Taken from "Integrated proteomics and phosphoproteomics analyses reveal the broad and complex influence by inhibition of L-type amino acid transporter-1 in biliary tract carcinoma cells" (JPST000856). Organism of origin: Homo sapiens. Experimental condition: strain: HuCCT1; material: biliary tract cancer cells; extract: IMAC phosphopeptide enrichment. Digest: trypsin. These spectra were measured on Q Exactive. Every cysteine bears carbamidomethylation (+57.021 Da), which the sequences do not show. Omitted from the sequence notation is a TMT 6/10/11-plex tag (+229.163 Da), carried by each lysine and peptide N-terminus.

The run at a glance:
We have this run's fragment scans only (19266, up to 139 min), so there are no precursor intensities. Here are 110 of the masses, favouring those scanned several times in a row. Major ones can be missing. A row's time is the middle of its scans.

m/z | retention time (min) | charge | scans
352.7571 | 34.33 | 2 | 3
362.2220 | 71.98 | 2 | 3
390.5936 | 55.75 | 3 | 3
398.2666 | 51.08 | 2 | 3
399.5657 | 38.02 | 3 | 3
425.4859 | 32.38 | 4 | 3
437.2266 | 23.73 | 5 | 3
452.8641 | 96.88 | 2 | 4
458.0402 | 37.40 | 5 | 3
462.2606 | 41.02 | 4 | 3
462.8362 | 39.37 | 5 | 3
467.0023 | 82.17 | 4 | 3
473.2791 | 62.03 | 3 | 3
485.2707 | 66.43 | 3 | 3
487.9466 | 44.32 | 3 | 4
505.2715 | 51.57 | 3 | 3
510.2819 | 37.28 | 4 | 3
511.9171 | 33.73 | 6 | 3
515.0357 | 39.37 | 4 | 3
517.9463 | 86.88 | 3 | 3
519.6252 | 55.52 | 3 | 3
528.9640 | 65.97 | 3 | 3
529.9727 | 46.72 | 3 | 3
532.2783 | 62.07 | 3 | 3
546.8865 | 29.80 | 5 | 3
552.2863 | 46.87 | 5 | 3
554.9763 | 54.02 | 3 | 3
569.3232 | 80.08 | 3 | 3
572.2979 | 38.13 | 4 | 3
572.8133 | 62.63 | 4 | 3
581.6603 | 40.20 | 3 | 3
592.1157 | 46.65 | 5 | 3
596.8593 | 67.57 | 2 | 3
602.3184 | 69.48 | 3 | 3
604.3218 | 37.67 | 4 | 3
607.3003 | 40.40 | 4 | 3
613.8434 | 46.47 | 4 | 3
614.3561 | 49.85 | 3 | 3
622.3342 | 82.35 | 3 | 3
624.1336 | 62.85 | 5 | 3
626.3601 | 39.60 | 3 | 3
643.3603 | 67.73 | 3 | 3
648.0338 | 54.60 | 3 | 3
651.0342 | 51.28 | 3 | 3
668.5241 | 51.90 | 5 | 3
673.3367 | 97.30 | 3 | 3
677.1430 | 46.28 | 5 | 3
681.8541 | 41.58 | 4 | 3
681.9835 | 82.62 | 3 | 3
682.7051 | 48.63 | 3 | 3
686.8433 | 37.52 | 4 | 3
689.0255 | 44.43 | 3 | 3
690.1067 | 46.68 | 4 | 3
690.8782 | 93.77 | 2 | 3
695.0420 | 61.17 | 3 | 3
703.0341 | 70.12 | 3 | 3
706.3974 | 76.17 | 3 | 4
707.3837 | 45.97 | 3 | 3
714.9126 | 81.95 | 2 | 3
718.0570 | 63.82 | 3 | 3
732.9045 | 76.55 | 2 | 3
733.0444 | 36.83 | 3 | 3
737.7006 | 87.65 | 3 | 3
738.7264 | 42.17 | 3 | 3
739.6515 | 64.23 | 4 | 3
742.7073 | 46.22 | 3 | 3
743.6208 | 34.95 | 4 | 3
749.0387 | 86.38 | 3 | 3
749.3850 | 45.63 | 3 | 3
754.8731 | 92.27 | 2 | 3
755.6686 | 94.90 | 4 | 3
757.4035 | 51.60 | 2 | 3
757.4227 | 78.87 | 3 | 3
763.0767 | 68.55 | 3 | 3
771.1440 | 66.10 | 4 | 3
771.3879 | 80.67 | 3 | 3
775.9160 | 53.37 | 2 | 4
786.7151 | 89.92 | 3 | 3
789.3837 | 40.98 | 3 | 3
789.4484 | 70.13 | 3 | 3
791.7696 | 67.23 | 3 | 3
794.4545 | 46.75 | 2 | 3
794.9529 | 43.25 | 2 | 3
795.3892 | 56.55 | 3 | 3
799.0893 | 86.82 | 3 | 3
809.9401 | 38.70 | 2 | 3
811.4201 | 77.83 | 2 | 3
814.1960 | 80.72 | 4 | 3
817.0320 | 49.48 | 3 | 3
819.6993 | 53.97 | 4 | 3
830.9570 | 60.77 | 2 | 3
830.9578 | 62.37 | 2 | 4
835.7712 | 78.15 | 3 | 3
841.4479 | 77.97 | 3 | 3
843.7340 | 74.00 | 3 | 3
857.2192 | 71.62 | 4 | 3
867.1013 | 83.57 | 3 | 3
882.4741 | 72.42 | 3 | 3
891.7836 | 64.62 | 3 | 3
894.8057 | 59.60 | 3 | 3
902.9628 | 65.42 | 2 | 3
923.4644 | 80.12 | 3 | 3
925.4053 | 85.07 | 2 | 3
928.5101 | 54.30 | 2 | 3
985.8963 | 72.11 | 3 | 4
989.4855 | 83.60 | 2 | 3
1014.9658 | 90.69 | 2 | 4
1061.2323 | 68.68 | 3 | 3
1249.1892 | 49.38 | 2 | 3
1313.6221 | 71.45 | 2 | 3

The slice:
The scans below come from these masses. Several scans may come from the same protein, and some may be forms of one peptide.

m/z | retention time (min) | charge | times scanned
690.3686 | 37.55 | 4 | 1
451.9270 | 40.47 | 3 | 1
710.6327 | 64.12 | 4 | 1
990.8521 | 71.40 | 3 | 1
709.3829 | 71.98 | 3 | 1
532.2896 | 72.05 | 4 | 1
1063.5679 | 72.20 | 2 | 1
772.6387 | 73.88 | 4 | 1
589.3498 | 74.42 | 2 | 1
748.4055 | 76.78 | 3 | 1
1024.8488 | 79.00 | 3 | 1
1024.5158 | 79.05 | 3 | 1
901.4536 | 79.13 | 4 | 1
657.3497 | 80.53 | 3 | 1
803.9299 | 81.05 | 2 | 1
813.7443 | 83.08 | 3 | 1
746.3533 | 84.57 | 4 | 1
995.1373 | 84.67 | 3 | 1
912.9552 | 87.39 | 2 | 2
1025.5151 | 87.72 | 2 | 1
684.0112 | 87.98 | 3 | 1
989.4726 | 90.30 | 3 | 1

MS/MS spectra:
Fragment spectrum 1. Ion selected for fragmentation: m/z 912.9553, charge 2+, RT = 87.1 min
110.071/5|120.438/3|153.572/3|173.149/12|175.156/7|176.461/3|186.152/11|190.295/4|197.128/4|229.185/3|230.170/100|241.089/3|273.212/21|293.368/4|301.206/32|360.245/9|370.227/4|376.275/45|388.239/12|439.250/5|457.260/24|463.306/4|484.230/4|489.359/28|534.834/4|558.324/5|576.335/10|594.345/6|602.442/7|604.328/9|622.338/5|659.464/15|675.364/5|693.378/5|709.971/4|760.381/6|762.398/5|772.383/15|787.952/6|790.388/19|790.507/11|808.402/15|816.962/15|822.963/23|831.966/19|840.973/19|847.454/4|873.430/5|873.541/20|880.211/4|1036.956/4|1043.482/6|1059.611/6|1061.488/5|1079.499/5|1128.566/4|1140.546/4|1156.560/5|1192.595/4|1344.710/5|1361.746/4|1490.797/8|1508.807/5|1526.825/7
Candidate: ASS[Phospho]FADM[Oxidation]MGILK
Posterior probability: 0.95
Peak assignments: [(376.275, "y1"), (489.359, "y2"), (602.442, "y3"), (659.464, "y4"), (790.507, "y5"), (301.206, "b1"), (388.239, "b2"), (873.541, "y6-CH4SO"), (1059.611, "y8-CH4SO"), (370.227, "b2-H2O"), (457.260, "b3-H3PO4"), (604.328, "b4-H3PO4"), (675.364, "b5-H3PO4"), (790.388, "b6-H3PO4"), (273.212, "a1"), (360.245, "a2"), (230.170, "cleaved tag")]

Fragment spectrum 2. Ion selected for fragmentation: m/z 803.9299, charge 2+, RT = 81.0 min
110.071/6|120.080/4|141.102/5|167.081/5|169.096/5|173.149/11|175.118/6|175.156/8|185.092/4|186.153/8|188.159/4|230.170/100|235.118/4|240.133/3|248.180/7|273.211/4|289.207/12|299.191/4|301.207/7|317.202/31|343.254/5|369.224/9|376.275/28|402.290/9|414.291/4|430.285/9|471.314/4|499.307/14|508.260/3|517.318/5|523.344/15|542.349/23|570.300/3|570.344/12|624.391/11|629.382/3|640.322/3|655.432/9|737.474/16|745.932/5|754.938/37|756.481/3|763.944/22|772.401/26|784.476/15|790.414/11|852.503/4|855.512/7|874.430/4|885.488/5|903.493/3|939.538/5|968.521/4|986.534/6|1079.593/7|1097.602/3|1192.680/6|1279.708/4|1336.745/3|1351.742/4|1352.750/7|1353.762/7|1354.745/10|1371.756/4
Candidate: SIS[Phospho]ASDLTFK
Posterior probability: 0.80
Also possible: SISAS[Phospho]DLTFK (0.15)
These differ only in where the modification sits.
Peak assignments, taking the likeliest candidate: [(376.275, "y1"), (523.344, "y2"), (624.391, "y3"), (737.474, "y4"), (852.503, "y5"), (939.538, "y6"), (317.202, "b1"), (430.285, "b2"), (1079.593, "y8-H3PO4"), (1192.680, "y9-H3PO4"), (499.307, "b3-H3PO4"), (570.344, "b4-H3PO4"), (772.401, "b6-H3PO4"), (885.488, "b7-H3PO4"), (986.534, "b8-H3PO4"), (289.207, "a1"), (402.290, "a2"), (754.938, "parent-H3PO4^2"), (120.080, "immonium F"), (230.170, "cleaved tag")]

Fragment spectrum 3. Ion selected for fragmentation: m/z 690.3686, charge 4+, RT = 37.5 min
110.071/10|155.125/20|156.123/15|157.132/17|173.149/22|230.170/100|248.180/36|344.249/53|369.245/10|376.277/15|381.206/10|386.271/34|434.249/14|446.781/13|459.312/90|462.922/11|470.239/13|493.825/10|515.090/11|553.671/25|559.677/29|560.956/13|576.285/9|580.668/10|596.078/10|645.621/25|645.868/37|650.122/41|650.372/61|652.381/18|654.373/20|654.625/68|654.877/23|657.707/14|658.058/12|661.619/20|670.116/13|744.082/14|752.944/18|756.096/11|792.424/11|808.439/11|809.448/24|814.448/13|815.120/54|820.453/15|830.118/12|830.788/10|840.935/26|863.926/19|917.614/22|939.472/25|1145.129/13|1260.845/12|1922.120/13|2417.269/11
Candidate: not identified

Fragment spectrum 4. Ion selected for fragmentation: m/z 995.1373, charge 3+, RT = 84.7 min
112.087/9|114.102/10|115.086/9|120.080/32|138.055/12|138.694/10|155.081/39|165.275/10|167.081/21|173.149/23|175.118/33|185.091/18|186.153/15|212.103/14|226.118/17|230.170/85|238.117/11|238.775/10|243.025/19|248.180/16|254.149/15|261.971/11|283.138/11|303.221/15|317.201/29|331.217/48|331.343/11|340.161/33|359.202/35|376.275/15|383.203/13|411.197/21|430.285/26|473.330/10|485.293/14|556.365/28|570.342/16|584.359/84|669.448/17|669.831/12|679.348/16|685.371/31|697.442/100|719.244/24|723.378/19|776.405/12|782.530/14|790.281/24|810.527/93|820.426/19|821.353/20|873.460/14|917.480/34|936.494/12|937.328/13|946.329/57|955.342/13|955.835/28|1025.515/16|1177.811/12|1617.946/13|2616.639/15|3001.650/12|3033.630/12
Candidate: TPGVLLPGAGGAAGFGM[Oxidation]TS[Phospho]PPPPTS[Phospho]PSR selected as M+1
Posterior probability: 0.70
Also possible: TPGVLLPGAGGAAGFGM[Oxidation]T[Phospho]SPPPPTS[Phospho]PSR selected as M+1 (0.10); TPGVLLPGAGGAAGFGM[Oxidation]TS[Phospho]PPPPT[Phospho]SPSR selected as M+1 (0.05)
These differ only in where the modification sits.
Peak assignments, taking the likeliest candidate: [(175.118, "y1"), (359.202, "y3"), (821.353, "y7"), (331.217, "b1"), (485.293, "b3"), (584.359, "b4"), (697.442, "b5"), (810.527, "b6"), (723.378, "y7-H3PO4"), (820.426, "y8-H3PO4"), (917.480, "y9-H3PO4"), (303.221, "a1"), (556.365, "a4"), (669.448, "a5"), (782.530, "a6"), (226.118, "internal PGA"), (254.149, "internal PGV"), (283.138, "internal PGAG"), (340.161, "internal PGAGG"), (411.197, "internal PGAGGA"), (112.087, "immonium R-NH3"), (120.080, "immonium F"), (230.170, "cleaved tag")]

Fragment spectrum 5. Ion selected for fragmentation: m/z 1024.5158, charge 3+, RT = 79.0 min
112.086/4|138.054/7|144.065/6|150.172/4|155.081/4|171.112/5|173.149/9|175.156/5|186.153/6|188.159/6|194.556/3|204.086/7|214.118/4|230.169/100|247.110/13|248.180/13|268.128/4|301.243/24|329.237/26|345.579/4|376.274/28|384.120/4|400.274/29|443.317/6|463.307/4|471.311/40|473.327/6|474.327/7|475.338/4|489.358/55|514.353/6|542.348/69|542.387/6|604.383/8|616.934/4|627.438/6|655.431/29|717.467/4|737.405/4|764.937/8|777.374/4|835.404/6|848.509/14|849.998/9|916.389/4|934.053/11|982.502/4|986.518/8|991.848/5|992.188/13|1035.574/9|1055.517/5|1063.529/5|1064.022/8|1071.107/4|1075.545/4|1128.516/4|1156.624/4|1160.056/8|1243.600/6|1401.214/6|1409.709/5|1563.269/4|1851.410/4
Candidate: VAAALPGMESTQDRS[Phospho]REDMIDIK
Posterior probability: 0.95
Peak assignments: [(376.274, "y1"), (489.358, "y2"), (604.383, "y3"), (717.467, "y4"), (848.509, "y5"), (329.237, "b1"), (400.274, "b2"), (471.311, "b3"), (542.348, "b4"), (655.431, "b5"), (1156.624, "b10"), (1075.545, "y7-NH3"), (737.405, "y10-H3PO4^2"), (1160.056, "y18-H3PO4^2"), (1063.529, "b18-H3PO4^2"), (301.243, "a1"), (443.317, "a3"), (514.353, "a4"), (627.438, "a5"), (991.848, "parent-H3PO4^3"), (155.081, "internal PG"), (214.118, "internal AAA"), (112.086, "immonium R-NH3"), (230.169, "cleaved tag"), (992.188, "parent-H3PO4^3 iso1"), (1064.022, "b18-H3PO4^2 iso1")]

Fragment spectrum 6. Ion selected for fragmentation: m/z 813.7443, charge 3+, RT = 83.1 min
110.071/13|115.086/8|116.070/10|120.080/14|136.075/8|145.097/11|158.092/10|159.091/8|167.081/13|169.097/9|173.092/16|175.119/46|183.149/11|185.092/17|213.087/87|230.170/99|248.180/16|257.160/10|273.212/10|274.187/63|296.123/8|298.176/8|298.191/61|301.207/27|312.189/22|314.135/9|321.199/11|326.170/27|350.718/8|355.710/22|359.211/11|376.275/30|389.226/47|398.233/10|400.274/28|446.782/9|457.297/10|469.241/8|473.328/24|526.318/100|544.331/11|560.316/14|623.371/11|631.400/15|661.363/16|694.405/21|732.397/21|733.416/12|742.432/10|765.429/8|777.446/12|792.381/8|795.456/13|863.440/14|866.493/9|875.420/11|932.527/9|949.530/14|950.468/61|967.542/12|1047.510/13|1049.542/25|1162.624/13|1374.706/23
Candidate: AVGS[Phospho]PATATPDLVSMATTQGVR
Posterior probability: 0.99
Peak assignments: [(175.119, "y1"), (274.187, "y2"), (560.316, "y5"), (661.363, "y6"), (732.397, "y7"), (863.440, "y8"), (950.468, "y9"), (1049.542, "y10"), (1162.624, "y11"), (1374.706, "y13"), (301.207, "b1"), (400.274, "b2"), (457.297, "b3"), (792.381, "b6"), (158.092, "y1-NH3"), (257.160, "y2-NH3"), (526.318, "b4-H3PO4"), (623.371, "b5-H3PO4"), (694.405, "b6-H3PO4"), (795.456, "b7-H3PO4"), (875.420, "b7-H2O"), (866.493, "b8-H3PO4"), (967.542, "b9-H3PO4"), (1047.510, "b9-H2O"), (273.212, "a1"), (145.097, "internal AT-CO"), (169.097, "internal PA"), (173.092, "internal AT"), (185.092, "internal PD-CO"), (213.087, "internal PD"), (296.123, "internal TPD-H2O"), (314.135, "internal TPD"), (326.170, "internal PDL"), (230.170, "cleaved tag")]

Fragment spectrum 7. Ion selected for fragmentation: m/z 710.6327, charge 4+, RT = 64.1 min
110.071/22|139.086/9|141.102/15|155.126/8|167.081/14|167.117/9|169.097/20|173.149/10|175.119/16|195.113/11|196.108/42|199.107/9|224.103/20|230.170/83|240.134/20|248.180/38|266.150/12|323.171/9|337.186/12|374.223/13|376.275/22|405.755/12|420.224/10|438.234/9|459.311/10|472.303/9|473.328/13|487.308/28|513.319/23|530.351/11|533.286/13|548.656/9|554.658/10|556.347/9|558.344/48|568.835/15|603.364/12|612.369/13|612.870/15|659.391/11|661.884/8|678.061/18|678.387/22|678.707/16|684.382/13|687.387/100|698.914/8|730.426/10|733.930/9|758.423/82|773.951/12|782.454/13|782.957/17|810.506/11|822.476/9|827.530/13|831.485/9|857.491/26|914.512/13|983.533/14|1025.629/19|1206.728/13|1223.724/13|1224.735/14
Candidate: GSLAEAVGS[Phospho]PPPAATPTPTPPTRK selected as M+1
Posterior probability: 0.98
Peak assignments: [(376.275, "y1"), (827.530, "y5"), (1025.629, "y7"), (513.319, "y7^2"), (1223.724, "y9"), (612.369, "y9^2"), (733.930, "y12^2"), (782.454, "y13^2"), (374.223, "b2"), (487.308, "b3"), (558.344, "b4"), (687.387, "b5"), (758.423, "b6"), (857.491, "b7"), (914.512, "b8"), (810.506, "y5-NH3"), (405.755, "y5-NH3^2"), (603.364, "y9-H2O^2"), (822.476, "y14-NH3^2"), (983.533, "b9-H3PO4"), (459.311, "a3"), (530.351, "a4"), (659.391, "a5"), (730.426, "a6"), (141.102, "internal PA-CO"), (167.117, "internal PP-CO"), (169.097, "internal PA"), (195.113, "internal PP"), (199.107, "internal TP"), (240.134, "internal PAA"), (266.150, "internal PPA"), (337.186, "internal PPAA"), (438.234, "internal PPAAT"), (230.170, "cleaved tag"), (612.870, "y9^2 iso1"), (782.957, "y13^2 iso1"), (1224.735, "y9 iso1")]

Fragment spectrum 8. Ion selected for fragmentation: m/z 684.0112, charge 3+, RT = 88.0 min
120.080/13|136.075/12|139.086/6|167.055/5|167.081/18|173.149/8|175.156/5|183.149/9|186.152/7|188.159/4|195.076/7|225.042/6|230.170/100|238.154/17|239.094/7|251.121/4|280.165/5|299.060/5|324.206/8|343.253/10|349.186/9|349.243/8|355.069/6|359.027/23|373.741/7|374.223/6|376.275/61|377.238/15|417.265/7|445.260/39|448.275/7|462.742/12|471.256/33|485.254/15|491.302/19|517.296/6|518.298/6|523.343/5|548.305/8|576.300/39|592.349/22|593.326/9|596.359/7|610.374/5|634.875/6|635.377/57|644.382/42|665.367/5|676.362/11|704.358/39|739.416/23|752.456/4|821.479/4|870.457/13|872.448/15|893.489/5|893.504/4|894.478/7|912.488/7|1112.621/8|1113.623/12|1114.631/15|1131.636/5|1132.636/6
Candidate: GSAMQVS[Phospho]PLMFTDK
Posterior probability: 0.99
Peak assignments: [(376.275, "y1"), (491.302, "y2"), (592.349, "y3"), (739.416, "y4"), (870.457, "y5"), (374.223, "b2"), (445.260, "b3"), (576.300, "b4"), (704.358, "b5"), (872.448, "b7-H3PO4"), (417.265, "a3"), (548.305, "a4"), (676.362, "a5"), (120.080, "immonium F"), (230.170, "cleaved tag")]

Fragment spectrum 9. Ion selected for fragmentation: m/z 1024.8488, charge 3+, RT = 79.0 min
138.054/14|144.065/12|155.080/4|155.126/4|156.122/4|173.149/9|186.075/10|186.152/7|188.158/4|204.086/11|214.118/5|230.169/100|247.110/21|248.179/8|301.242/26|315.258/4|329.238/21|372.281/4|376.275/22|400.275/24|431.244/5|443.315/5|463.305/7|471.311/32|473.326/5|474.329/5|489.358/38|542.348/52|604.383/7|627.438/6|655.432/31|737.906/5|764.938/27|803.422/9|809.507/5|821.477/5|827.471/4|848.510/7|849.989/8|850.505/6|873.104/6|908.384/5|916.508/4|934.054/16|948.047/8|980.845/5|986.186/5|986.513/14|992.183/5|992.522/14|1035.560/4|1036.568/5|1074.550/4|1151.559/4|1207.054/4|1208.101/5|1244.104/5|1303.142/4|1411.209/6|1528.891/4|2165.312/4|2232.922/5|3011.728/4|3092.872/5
Candidate: VAAALPGMES[Phospho]TQDRSREDMIDIK selected as M+1
Posterior probability: 0.40
Also possible: VAAALPGMEST[Phospho]QDRSREDMIDIK selected as M+1 (0.25); VAAALPGMESTQDRS[Phospho]REDMIDIK selected as M+1 (0.25)
These differ only in where the modification sits.
Peak assignments, taking the likeliest candidate: [(376.275, "y1"), (489.358, "y2"), (604.383, "y3"), (848.510, "y5"), (329.238, "b1"), (400.275, "b2"), (471.311, "b3"), (542.348, "b4"), (655.432, "b5"), (809.507, "b7"), (301.242, "a1"), (372.281, "a2"), (443.315, "a3"), (627.438, "a5"), (214.118, "internal AAA"), (230.169, "cleaved tag")]

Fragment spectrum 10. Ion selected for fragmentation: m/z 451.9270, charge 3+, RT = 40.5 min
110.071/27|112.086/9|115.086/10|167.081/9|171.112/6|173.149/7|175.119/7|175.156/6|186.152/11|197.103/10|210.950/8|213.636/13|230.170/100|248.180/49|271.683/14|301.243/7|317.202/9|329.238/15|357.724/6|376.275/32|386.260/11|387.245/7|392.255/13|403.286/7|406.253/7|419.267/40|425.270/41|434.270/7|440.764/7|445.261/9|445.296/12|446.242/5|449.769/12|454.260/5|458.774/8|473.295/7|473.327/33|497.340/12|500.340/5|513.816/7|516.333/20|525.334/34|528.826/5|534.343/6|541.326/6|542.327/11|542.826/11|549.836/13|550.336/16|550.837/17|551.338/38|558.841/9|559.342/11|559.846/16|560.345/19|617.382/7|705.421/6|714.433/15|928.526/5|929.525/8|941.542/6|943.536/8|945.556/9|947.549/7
Candidate: VGRPTAS[Phospho]K
Posterior probability: 0.85
Also possible: VGRPT[Phospho]ASK (0.15)
These differ only in where the modification sits.
Peak assignments, taking the likeliest candidate: [(376.275, "y1"), (329.238, "b1"), (386.260, "b2"), (271.683, "b3^2"), (406.253, "b6^2"), (445.296, "y2-H3PO4"), (516.333, "y3-H3PO4"), (617.382, "y4-H3PO4"), (714.433, "y5-H3PO4"), (357.724, "y5-H3PO4^2"), (525.334, "b3-NH3"), (440.764, "b7-H3PO4^2"), (301.243, "a1"), (419.267, "parent-H3PO4^3"), (112.086, "immonium R-NH3"), (230.170, "cleaved tag")]

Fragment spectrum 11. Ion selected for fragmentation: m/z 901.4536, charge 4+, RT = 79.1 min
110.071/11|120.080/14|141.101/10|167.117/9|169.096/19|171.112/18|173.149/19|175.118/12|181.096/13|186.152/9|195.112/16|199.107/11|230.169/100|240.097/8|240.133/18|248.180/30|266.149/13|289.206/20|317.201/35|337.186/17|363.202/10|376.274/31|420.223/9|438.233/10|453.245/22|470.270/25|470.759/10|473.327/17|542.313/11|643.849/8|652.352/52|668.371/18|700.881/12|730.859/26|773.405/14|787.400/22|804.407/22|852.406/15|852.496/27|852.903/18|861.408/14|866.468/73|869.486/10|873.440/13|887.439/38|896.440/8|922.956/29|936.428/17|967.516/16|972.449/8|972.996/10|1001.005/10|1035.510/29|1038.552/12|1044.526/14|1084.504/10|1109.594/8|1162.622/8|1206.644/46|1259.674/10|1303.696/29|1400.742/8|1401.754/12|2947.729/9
Candidate: SPGAFDM[Oxidation]SGVRGSLAEAVGS[Phospho]PPPAATPTPTPPTR selected as M+1
Posterior probability: 0.45
Also possible: SPGAFDM[Oxidation]S[Phospho]GVRGSLAEAVGSPPPAATPTPTPPTR selected as M+1 (0.30); SPGAFDM[Oxidation]SGVRGS[Phospho]LAEAVGSPPPAATPTPTPPTR selected as M+1 (0.15)
These differ only in where the modification sits.
Peak assignments, taking the likeliest candidate: [(175.118, "y1"), (470.270, "y4"), (668.371, "y6"), (866.468, "y8"), (967.516, "y9"), (1038.552, "y10"), (1109.594, "y11"), (1206.644, "y12"), (1303.696, "y13"), (652.352, "y13^2"), (1400.742, "y14"), (700.881, "y14^2"), (317.201, "b1"), (542.313, "b4"), (804.407, "b6"), (453.245, "y4-NH3"), (887.439, "b7-CH4SO"), (289.206, "a1"), (240.133, "internal PAA"), (266.149, "internal PPA"), (337.186, "internal PPAA"), (363.202, "internal PPPA"), (438.233, "internal PPAAT"), (120.080, "immonium F"), (230.169, "cleaved tag"), (1401.754, "y14 iso1")]

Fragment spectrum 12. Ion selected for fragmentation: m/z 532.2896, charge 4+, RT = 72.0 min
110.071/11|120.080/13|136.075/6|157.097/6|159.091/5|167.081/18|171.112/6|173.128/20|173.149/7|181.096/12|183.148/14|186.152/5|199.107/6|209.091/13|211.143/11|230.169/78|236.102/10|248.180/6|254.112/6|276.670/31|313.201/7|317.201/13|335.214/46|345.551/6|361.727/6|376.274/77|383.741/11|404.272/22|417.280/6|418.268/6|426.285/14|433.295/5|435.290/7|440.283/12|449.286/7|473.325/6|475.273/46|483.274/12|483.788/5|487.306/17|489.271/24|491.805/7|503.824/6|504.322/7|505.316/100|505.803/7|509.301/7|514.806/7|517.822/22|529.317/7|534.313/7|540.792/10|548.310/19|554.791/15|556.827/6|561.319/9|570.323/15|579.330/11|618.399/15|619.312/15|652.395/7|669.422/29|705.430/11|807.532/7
Candidate: RITS[Phospho]PLMEPSSIEK
Posterior probability: 0.85
Also possible: RIT[Phospho]SPLMEPSSIEK (0.10)
These differ only in where the modification sits.
Peak assignments, taking the likeliest candidate: [(376.274, "y1"), (505.316, "y2"), (618.399, "y3"), (705.430, "y4"), (489.271, "b6^2"), (554.791, "b7^2"), (619.312, "b8^2"), (487.306, "y2-H2O"), (669.422, "b4-H3PO4"), (335.214, "b4-H3PO4^2"), (383.741, "b5-H3PO4^2"), (440.283, "b6-H3PO4^2"), (505.803, "b7-H3PO4^2"), (570.323, "b8-H3PO4^2"), (183.148, "internal PL-CO"), (211.143, "internal PL"), (230.169, "cleaved tag")]

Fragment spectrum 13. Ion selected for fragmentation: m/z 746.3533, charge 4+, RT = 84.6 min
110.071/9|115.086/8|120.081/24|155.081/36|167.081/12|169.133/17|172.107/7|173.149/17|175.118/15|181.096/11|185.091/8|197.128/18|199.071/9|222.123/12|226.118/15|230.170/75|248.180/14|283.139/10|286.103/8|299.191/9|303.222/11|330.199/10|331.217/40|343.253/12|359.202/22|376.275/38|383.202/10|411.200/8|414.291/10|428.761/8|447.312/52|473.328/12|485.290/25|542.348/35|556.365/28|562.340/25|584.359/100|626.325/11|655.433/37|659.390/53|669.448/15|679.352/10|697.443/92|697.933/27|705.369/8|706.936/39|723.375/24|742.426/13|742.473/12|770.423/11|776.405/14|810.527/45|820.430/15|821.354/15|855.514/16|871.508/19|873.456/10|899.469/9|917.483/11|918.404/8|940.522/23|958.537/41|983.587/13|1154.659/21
Candidate: TPGVLLPGAGGAAGFGM[Oxidation]TS[Phospho]PPPPTS[Phospho]PSR
Posterior probability: 0.60
Also possible: TPGVLLPGAGGAAGFGM[Oxidation]TS[Phospho]PPPPT[Phospho]SPSR (0.15); TPGVLLPGAGGAAGFGM[Oxidation]T[Phospho]SPPPPTS[Phospho]PSR (0.10); another sequence or form (0.15)
These differ only in where the modification sits.
Peak assignments, taking the likeliest candidate: [(175.118, "y1"), (359.202, "y3"), (821.354, "y7"), (918.404, "y8"), (331.217, "b1"), (485.290, "b3"), (584.359, "b4"), (697.443, "b5"), (810.527, "b6"), (626.325, "y6-H3PO4"), (723.375, "y7-H3PO4"), (820.430, "y8-H3PO4"), (917.483, "y9-H3PO4"), (303.222, "a1"), (556.365, "a4"), (669.448, "a5"), (226.118, "internal PGA"), (283.139, "internal PGAG"), (411.200, "internal PGAGGA"), (120.081, "immonium F"), (230.170, "cleaved tag")]

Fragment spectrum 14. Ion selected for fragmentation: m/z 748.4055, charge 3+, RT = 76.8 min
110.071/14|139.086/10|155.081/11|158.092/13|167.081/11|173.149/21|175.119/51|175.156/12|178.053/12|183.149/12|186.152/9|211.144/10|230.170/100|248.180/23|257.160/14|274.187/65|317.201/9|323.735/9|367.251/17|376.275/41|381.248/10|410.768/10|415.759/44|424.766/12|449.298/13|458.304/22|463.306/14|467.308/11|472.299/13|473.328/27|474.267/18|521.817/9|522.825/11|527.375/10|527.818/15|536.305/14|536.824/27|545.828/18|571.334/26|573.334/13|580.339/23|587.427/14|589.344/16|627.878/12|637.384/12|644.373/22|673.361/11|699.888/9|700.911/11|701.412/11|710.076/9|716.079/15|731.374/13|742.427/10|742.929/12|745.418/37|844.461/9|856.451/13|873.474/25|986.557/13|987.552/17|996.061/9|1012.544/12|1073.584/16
Candidate: KSSS[Phospho]LESLQTAVAEVR
Posterior probability: 0.95
Peak assignments: [(175.119, "y1"), (274.187, "y2"), (474.267, "y4"), (573.334, "y5"), (644.373, "y6"), (745.418, "y7"), (873.474, "y8"), (986.557, "y9"), (1073.584, "y10"), (587.427, "b1"), (381.248, "b3^2"), (158.092, "y1-NH3"), (257.160, "y2-NH3"), (856.451, "y8-NH3"), (415.759, "b4-H3PO4^2"), (472.299, "b5-H3PO4^2"), (536.824, "b6-H3PO4^2"), (580.339, "b7-H3PO4^2"), (700.911, "b9-H3PO4^2"), (230.170, "cleaved tag"), (701.412, "b9-H3PO4^2 iso1")]

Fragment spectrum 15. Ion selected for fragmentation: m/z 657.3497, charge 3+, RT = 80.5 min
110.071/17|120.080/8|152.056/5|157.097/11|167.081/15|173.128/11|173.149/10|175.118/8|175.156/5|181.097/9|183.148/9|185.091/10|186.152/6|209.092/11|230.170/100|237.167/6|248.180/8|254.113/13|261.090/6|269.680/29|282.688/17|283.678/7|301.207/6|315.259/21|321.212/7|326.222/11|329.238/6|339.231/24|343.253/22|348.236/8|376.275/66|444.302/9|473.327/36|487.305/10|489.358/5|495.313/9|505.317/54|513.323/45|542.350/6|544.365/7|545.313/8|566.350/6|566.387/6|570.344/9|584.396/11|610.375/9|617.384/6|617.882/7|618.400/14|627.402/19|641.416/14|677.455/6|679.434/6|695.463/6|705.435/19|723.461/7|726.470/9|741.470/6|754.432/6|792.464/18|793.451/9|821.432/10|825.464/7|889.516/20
Relative to scan 12, the neutral mass is about 156.10 Da lighter. Recurring here: that scan's y1, y2, y3 and y4.
Candidate: ITS[Phospho]PLMEPSSIEK
Posterior probability: 0.99
Peak assignments: [(376.275, "y1"), (505.317, "y2"), (618.400, "y3"), (705.435, "y4"), (792.464, "y5"), (889.516, "y6"), (343.253, "b1"), (444.302, "b2"), (821.432, "b5"), (487.305, "y2-H2O"), (513.323, "b3-H3PO4"), (610.375, "b4-H3PO4"), (723.461, "b5-H3PO4"), (315.259, "a1"), (230.170, "cleaved tag")]

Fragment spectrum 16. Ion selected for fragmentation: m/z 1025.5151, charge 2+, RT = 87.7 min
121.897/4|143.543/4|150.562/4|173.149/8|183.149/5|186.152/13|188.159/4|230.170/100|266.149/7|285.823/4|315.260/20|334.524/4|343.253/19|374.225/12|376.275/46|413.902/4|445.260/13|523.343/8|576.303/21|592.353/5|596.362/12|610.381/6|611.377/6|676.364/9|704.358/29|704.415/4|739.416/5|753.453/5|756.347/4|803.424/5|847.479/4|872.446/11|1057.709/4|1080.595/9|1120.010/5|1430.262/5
Same neutral mass as scan 8, at another charge and at about the same time. Shared peaks include scan 8's b2, b3, b4, b5, y1, y3 and y4.
Candidate: GSAMQVS[Phospho]PLMFTDK
Posterior probability: 0.99
Peak assignments: [(376.275, "y1"), (592.353, "y3"), (739.416, "y4"), (1080.595, "y7"), (374.225, "b2"), (445.260, "b3"), (576.303, "b4"), (704.358, "b5"), (803.424, "b6"), (872.446, "b7-H3PO4"), (676.364, "a5"), (230.170, "cleaved tag")]

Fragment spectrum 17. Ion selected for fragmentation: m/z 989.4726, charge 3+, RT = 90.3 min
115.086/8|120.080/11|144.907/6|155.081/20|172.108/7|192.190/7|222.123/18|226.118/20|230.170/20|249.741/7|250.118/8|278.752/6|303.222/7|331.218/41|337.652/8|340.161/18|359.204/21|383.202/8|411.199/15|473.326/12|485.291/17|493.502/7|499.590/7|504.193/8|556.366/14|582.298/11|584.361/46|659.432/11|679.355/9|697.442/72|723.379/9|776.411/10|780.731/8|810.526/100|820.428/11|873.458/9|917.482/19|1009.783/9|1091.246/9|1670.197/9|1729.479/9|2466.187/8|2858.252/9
Candidate: TPGVLLPGAGGAAGFGMTS[Phospho]PPPPTS[Phospho]PSR
Posterior probability: 0.70
Also possible: TPGVLLPGAGGAAGFGMT[Phospho]SPPPPTS[Phospho]PSR (0.10); TPGVLLPGAGGAAGFGMTS[Phospho]PPPPT[Phospho]SPSR (0.05)
These differ only in where the modification sits.
Peak assignments, taking the likeliest candidate: [(359.204, "y3"), (331.218, "b1"), (485.291, "b3"), (584.361, "b4"), (697.442, "b5"), (810.526, "b6"), (723.379, "y7-H3PO4"), (820.428, "y8-H3PO4"), (917.482, "y9-H3PO4"), (303.222, "a1"), (556.366, "a4"), (155.081, "internal PG"), (226.118, "internal PGA"), (340.161, "internal PGAGG"), (411.199, "internal PGAGGA"), (120.080, "immonium F"), (230.170, "cleaved tag")]

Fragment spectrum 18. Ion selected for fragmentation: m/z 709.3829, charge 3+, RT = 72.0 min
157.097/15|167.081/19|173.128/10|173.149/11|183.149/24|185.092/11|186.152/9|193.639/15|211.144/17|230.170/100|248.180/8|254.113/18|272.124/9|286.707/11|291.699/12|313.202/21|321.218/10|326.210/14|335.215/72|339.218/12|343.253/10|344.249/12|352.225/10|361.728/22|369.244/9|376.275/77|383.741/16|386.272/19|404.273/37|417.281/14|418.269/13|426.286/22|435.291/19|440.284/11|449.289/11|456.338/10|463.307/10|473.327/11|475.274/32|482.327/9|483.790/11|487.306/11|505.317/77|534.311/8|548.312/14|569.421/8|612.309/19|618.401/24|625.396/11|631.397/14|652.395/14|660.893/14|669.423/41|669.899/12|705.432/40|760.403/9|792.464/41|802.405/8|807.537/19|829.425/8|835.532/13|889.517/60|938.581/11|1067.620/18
The same neutral mass as scan 12, at another charge and at about the same time. A modification may sit on another residue here, which would move the fragments between the two sites. The peaks in common include scan 12's y1, y2, y3 and y4.
Candidate: RIT[Phospho]SPLMEPSSIEK
Posterior probability: 0.55
Also possible: RITS[Phospho]PLMEPSSIEK (0.40)
These differ only in where the modification sits.
Peak assignments, taking the likeliest candidate: [(376.275, "y1"), (505.317, "y2"), (618.401, "y3"), (705.432, "y4"), (792.464, "y5"), (889.517, "y6"), (386.272, "b1"), (193.639, "b1^2"), (487.306, "y2-H2O"), (482.327, "b2-NH3"), (291.699, "b3-H3PO4^2"), (669.423, "b4-H3PO4"), (335.215, "b4-H3PO4^2"), (383.741, "b5-H3PO4^2"), (440.284, "b6-H3PO4^2"), (802.405, "b12-H2O^2"), (157.097, "internal SP-CO"), (167.081, "internal SP-H2O"), (183.149, "internal PL-CO"), (185.092, "internal SP"), (211.144, "internal PL"), (254.113, "internal PSS-H2O"), (272.124, "internal PSS"), (230.170, "cleaved tag")]

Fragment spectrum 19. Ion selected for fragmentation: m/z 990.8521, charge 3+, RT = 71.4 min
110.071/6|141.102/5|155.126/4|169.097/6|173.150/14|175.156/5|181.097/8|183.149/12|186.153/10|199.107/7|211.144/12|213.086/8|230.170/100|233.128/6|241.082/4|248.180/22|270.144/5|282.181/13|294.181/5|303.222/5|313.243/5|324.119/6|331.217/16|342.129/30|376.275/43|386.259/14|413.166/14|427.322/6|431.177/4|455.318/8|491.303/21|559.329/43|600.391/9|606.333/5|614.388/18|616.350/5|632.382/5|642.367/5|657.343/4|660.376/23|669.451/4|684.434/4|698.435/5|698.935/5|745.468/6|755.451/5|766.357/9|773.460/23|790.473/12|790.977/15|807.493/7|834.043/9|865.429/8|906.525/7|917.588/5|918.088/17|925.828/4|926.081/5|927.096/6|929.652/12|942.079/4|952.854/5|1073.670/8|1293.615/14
Candidate: TLDTLPKPATT[Phospho]PTTEVCDDK
Posterior probability: 0.80
Also possible: TLDTLPKPAT[Phospho]TPTTEVCDDK (0.15)
These differ only in where the modification sits.
Peak assignments, taking the likeliest candidate: [(376.275, "y1"), (491.303, "y2"), (606.333, "y3"), (766.357, "y4"), (865.429, "y5"), (1293.615, "y9"), (331.217, "b1"), (559.329, "b3"), (660.376, "b4"), (773.460, "b5"), (614.388, "b7^2"), (698.435, "b9^2"), (642.367, "b4-H2O"), (755.451, "b5-H2O"), (790.473, "b11-H3PO4^2"), (303.222, "a1"), (632.382, "a4"), (745.468, "a5"), (270.144, "internal PAT"), (669.451, "internal TLPK"), (230.170, "cleaved tag"), (698.935, "b9^2 iso1"), (790.977, "b11-H3PO4^2 iso1")]

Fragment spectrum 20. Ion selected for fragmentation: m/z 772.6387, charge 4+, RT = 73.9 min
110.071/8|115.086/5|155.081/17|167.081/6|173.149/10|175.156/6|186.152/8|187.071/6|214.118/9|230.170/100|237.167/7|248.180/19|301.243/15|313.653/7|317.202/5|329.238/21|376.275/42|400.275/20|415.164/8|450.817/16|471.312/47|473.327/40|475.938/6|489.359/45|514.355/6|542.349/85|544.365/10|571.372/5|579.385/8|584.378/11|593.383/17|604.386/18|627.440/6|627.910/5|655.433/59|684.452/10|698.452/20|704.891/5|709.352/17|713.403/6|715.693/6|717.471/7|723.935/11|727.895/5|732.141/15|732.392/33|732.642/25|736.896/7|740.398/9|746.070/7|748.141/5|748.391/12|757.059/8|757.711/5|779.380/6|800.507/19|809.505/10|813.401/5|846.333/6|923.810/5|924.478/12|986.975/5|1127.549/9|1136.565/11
Candidate: VAAALPGMES[Phospho]TQDRSREDM[Oxidation]IDIK
Posterior probability: 0.25
Also possible: VAAALPGM[Oxidation]ESTQDRS[Phospho]REDMIDIK (0.25); VAAALPGMESTQDRS[Phospho]REDM[Oxidation]IDIK (0.25); VAAALPGMEST[Phospho]QDRSREDM[Oxidation]IDIK (0.15)
These differ only in where the modification sits.
Peak assignments, taking the likeliest candidate: [(376.275, "y1"), (489.359, "y2"), (604.386, "y3"), (717.471, "y4"), (329.238, "b1"), (400.275, "b2"), (471.312, "b3"), (542.349, "b4"), (655.433, "b5"), (809.505, "b7"), (800.507, "y5-CH4SO"), (301.243, "a1"), (514.355, "a4"), (627.440, "a5"), (748.141, "parent-H3PO4^4"), (214.118, "internal AAA"), (415.164, "internal PGME"), (230.170, "cleaved tag"), (748.391, "parent-H3PO4^4 iso1")]

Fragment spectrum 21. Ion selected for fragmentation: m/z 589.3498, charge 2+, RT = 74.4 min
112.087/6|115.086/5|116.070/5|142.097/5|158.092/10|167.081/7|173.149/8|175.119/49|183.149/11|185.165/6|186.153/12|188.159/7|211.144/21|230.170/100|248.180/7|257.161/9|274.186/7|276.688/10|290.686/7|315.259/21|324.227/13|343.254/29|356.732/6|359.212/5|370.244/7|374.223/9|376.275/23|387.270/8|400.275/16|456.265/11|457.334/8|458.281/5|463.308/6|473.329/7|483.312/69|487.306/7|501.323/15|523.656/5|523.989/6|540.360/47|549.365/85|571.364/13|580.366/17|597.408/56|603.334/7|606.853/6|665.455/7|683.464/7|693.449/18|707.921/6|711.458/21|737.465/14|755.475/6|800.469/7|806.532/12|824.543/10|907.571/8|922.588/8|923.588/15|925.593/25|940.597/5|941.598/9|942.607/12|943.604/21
Candidate: LGT[Phospho]PLLVR
Posterior probability: 0.99
Peak assignments: [(175.119, "y1"), (274.186, "y2"), (387.270, "y3"), (597.408, "y5"), (343.254, "b1"), (400.275, "b2"), (158.092, "y1-NH3"), (257.161, "y2-NH3"), (370.244, "y3-NH3"), (737.465, "y7-H3PO4"), (483.312, "b3-H3PO4"), (580.366, "b4-H3PO4"), (693.449, "b5-H3PO4"), (806.532, "b6-H3PO4"), (315.259, "a1"), (540.360, "parent-H3PO4^2"), (324.227, "internal PLL"), (112.087, "immonium R-NH3"), (230.170, "cleaved tag")]

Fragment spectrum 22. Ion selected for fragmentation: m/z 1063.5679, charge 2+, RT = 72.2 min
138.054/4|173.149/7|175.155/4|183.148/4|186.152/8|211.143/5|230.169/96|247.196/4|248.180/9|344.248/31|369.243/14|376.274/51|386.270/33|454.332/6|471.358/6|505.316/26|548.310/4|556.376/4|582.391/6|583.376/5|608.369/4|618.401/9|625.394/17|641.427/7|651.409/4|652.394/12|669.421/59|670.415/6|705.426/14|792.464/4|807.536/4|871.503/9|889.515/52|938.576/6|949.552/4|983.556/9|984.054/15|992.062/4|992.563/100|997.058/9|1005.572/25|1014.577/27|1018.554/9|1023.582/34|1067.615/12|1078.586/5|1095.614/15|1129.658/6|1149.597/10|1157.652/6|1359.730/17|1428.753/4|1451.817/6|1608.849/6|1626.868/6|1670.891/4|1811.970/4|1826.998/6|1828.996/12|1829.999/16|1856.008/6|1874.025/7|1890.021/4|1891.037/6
The same neutral mass as scan 12, at another charge and at about the same time. Shared peaks include scan 12's y1, y2, y3 and y4.
Candidate: RITS[Phospho]PLMEPSSIEK
Posterior probability: 0.98
Peak assignments: [(376.274, "y1"), (505.316, "y2"), (618.401, "y3"), (705.426, "y4"), (792.464, "y5"), (889.515, "y6"), (1018.554, "y7"), (1149.597, "y8"), (1359.730, "y10"), (386.270, "b1"), (871.503, "y6-H2O"), (1428.753, "y11-H3PO4"), (582.391, "b3-H2O"), (583.376, "b3-NH3"), (669.421, "b4-H3PO4"), (471.358, "a2"), (1014.577, "parent-H3PO4^2"), (230.169, "cleaved tag")]

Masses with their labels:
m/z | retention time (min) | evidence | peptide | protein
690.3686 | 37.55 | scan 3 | unassigned | -
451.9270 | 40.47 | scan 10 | VGRPTAS[Phospho]K (site uncertain) | NUCKS1
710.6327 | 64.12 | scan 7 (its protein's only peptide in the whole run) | GSLAEAVGS[Phospho]PPPAATPTPTPPTRK selected as M+1 | EPN1 (rests on one peptide)
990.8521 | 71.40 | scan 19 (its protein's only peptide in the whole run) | TLDTLPKPATT[Phospho]PTTEVCDDK (site uncertain) | ZFHX4 (rests on one peptide)
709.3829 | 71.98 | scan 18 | RIT[Phospho]SPLMEPSSIEK (site uncertain) | PSMA5
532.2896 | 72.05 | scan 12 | RITS[Phospho]PLMEPSSIEK (site uncertain) | PSMA5
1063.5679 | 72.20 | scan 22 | RITS[Phospho]PLMEPSSIEK | PSMA5
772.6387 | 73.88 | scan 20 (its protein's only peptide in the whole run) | VAAALPGMES[Phospho]TQDRSREDM[Oxidation]IDIK (site uncertain) | RAB6A (rests on one peptide)
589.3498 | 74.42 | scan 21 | LGT[Phospho]PLLVR | PARD3B
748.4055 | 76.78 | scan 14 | KSSS[Phospho]LESLQTAVAEVR | PARD3B
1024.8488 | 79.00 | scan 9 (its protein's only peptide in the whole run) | VAAALPGMES[Phospho]TQDRSREDMIDIK selected as M+1 (site uncertain) | RAB6A (rests on one peptide)
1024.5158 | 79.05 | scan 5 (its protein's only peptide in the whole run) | VAAALPGMESTQDRS[Phospho]REDMIDIK | RAB6A (rests on one peptide)
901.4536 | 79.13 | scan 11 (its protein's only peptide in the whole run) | SPGAFDM[Oxidation]SGVRGSLAEAVGS[Phospho]PPPAATPTPTPPTR selected as M+1 (site uncertain) | EPN1 (rests on one peptide)
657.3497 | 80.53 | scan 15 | ITS[Phospho]PLMEPSSIEK | PSMA5
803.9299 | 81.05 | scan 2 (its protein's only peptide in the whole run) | SIS[Phospho]ASDLTFK (site uncertain) | CCDC18 (rests on one peptide)
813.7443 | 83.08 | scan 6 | AVGS[Phospho]PATATPDLVSMATTQGVR | EP400
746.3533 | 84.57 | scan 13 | TPGVLLPGAGGAAGFGM[Oxidation]TS[Phospho]PPPPTS[Phospho]PSR (site uncertain) | EP400 (or a close relative)
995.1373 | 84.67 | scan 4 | TPGVLLPGAGGAAGFGM[Oxidation]TS[Phospho]PPPPTS[Phospho]PSR selected as M+1 (site uncertain) | EP400 (or a close relative)
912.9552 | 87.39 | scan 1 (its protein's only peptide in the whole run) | ASS[Phospho]FADM[Oxidation]MGILK | MTFR1L (rests on one peptide)
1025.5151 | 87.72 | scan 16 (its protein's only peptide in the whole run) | GSAMQVS[Phospho]PLMFTDK | LRBA (rests on one peptide)
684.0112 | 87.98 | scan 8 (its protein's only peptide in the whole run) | GSAMQVS[Phospho]PLMFTDK | LRBA (rests on one peptide)
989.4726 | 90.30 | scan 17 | TPGVLLPGAGGAAGFGMTS[Phospho]PPPPTS[Phospho]PSR (site uncertain) | EP400 (or a close relative)

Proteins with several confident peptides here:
- Scans 4, 6, 13 and 17: 2 peptides of E1A-binding protein p400 (EP400, Q96L91). These scans cover residues 297-324 and 2683-2704 of its 3159 residues. 1 of the peptides could also come from a close relative.
- Scans 7 and 11: 2 peptides of Epsin-1 (EPN1, Q9Y6I3). These scans cover residues 435-469 of its 576 residues.
- Scans 12, 15, 18 and 22: 2 peptides of Proteasome subunit alpha type-5 (PSMA5, P28066). These scans cover residues 53-66 of its 241 residues.
- Scans 14 and 21: 2 peptides of Partitioning defective 3 homolog B (PARD3B, Q8TEW8). These scans cover residues 131-138 and 743-758 of its 1205 residues.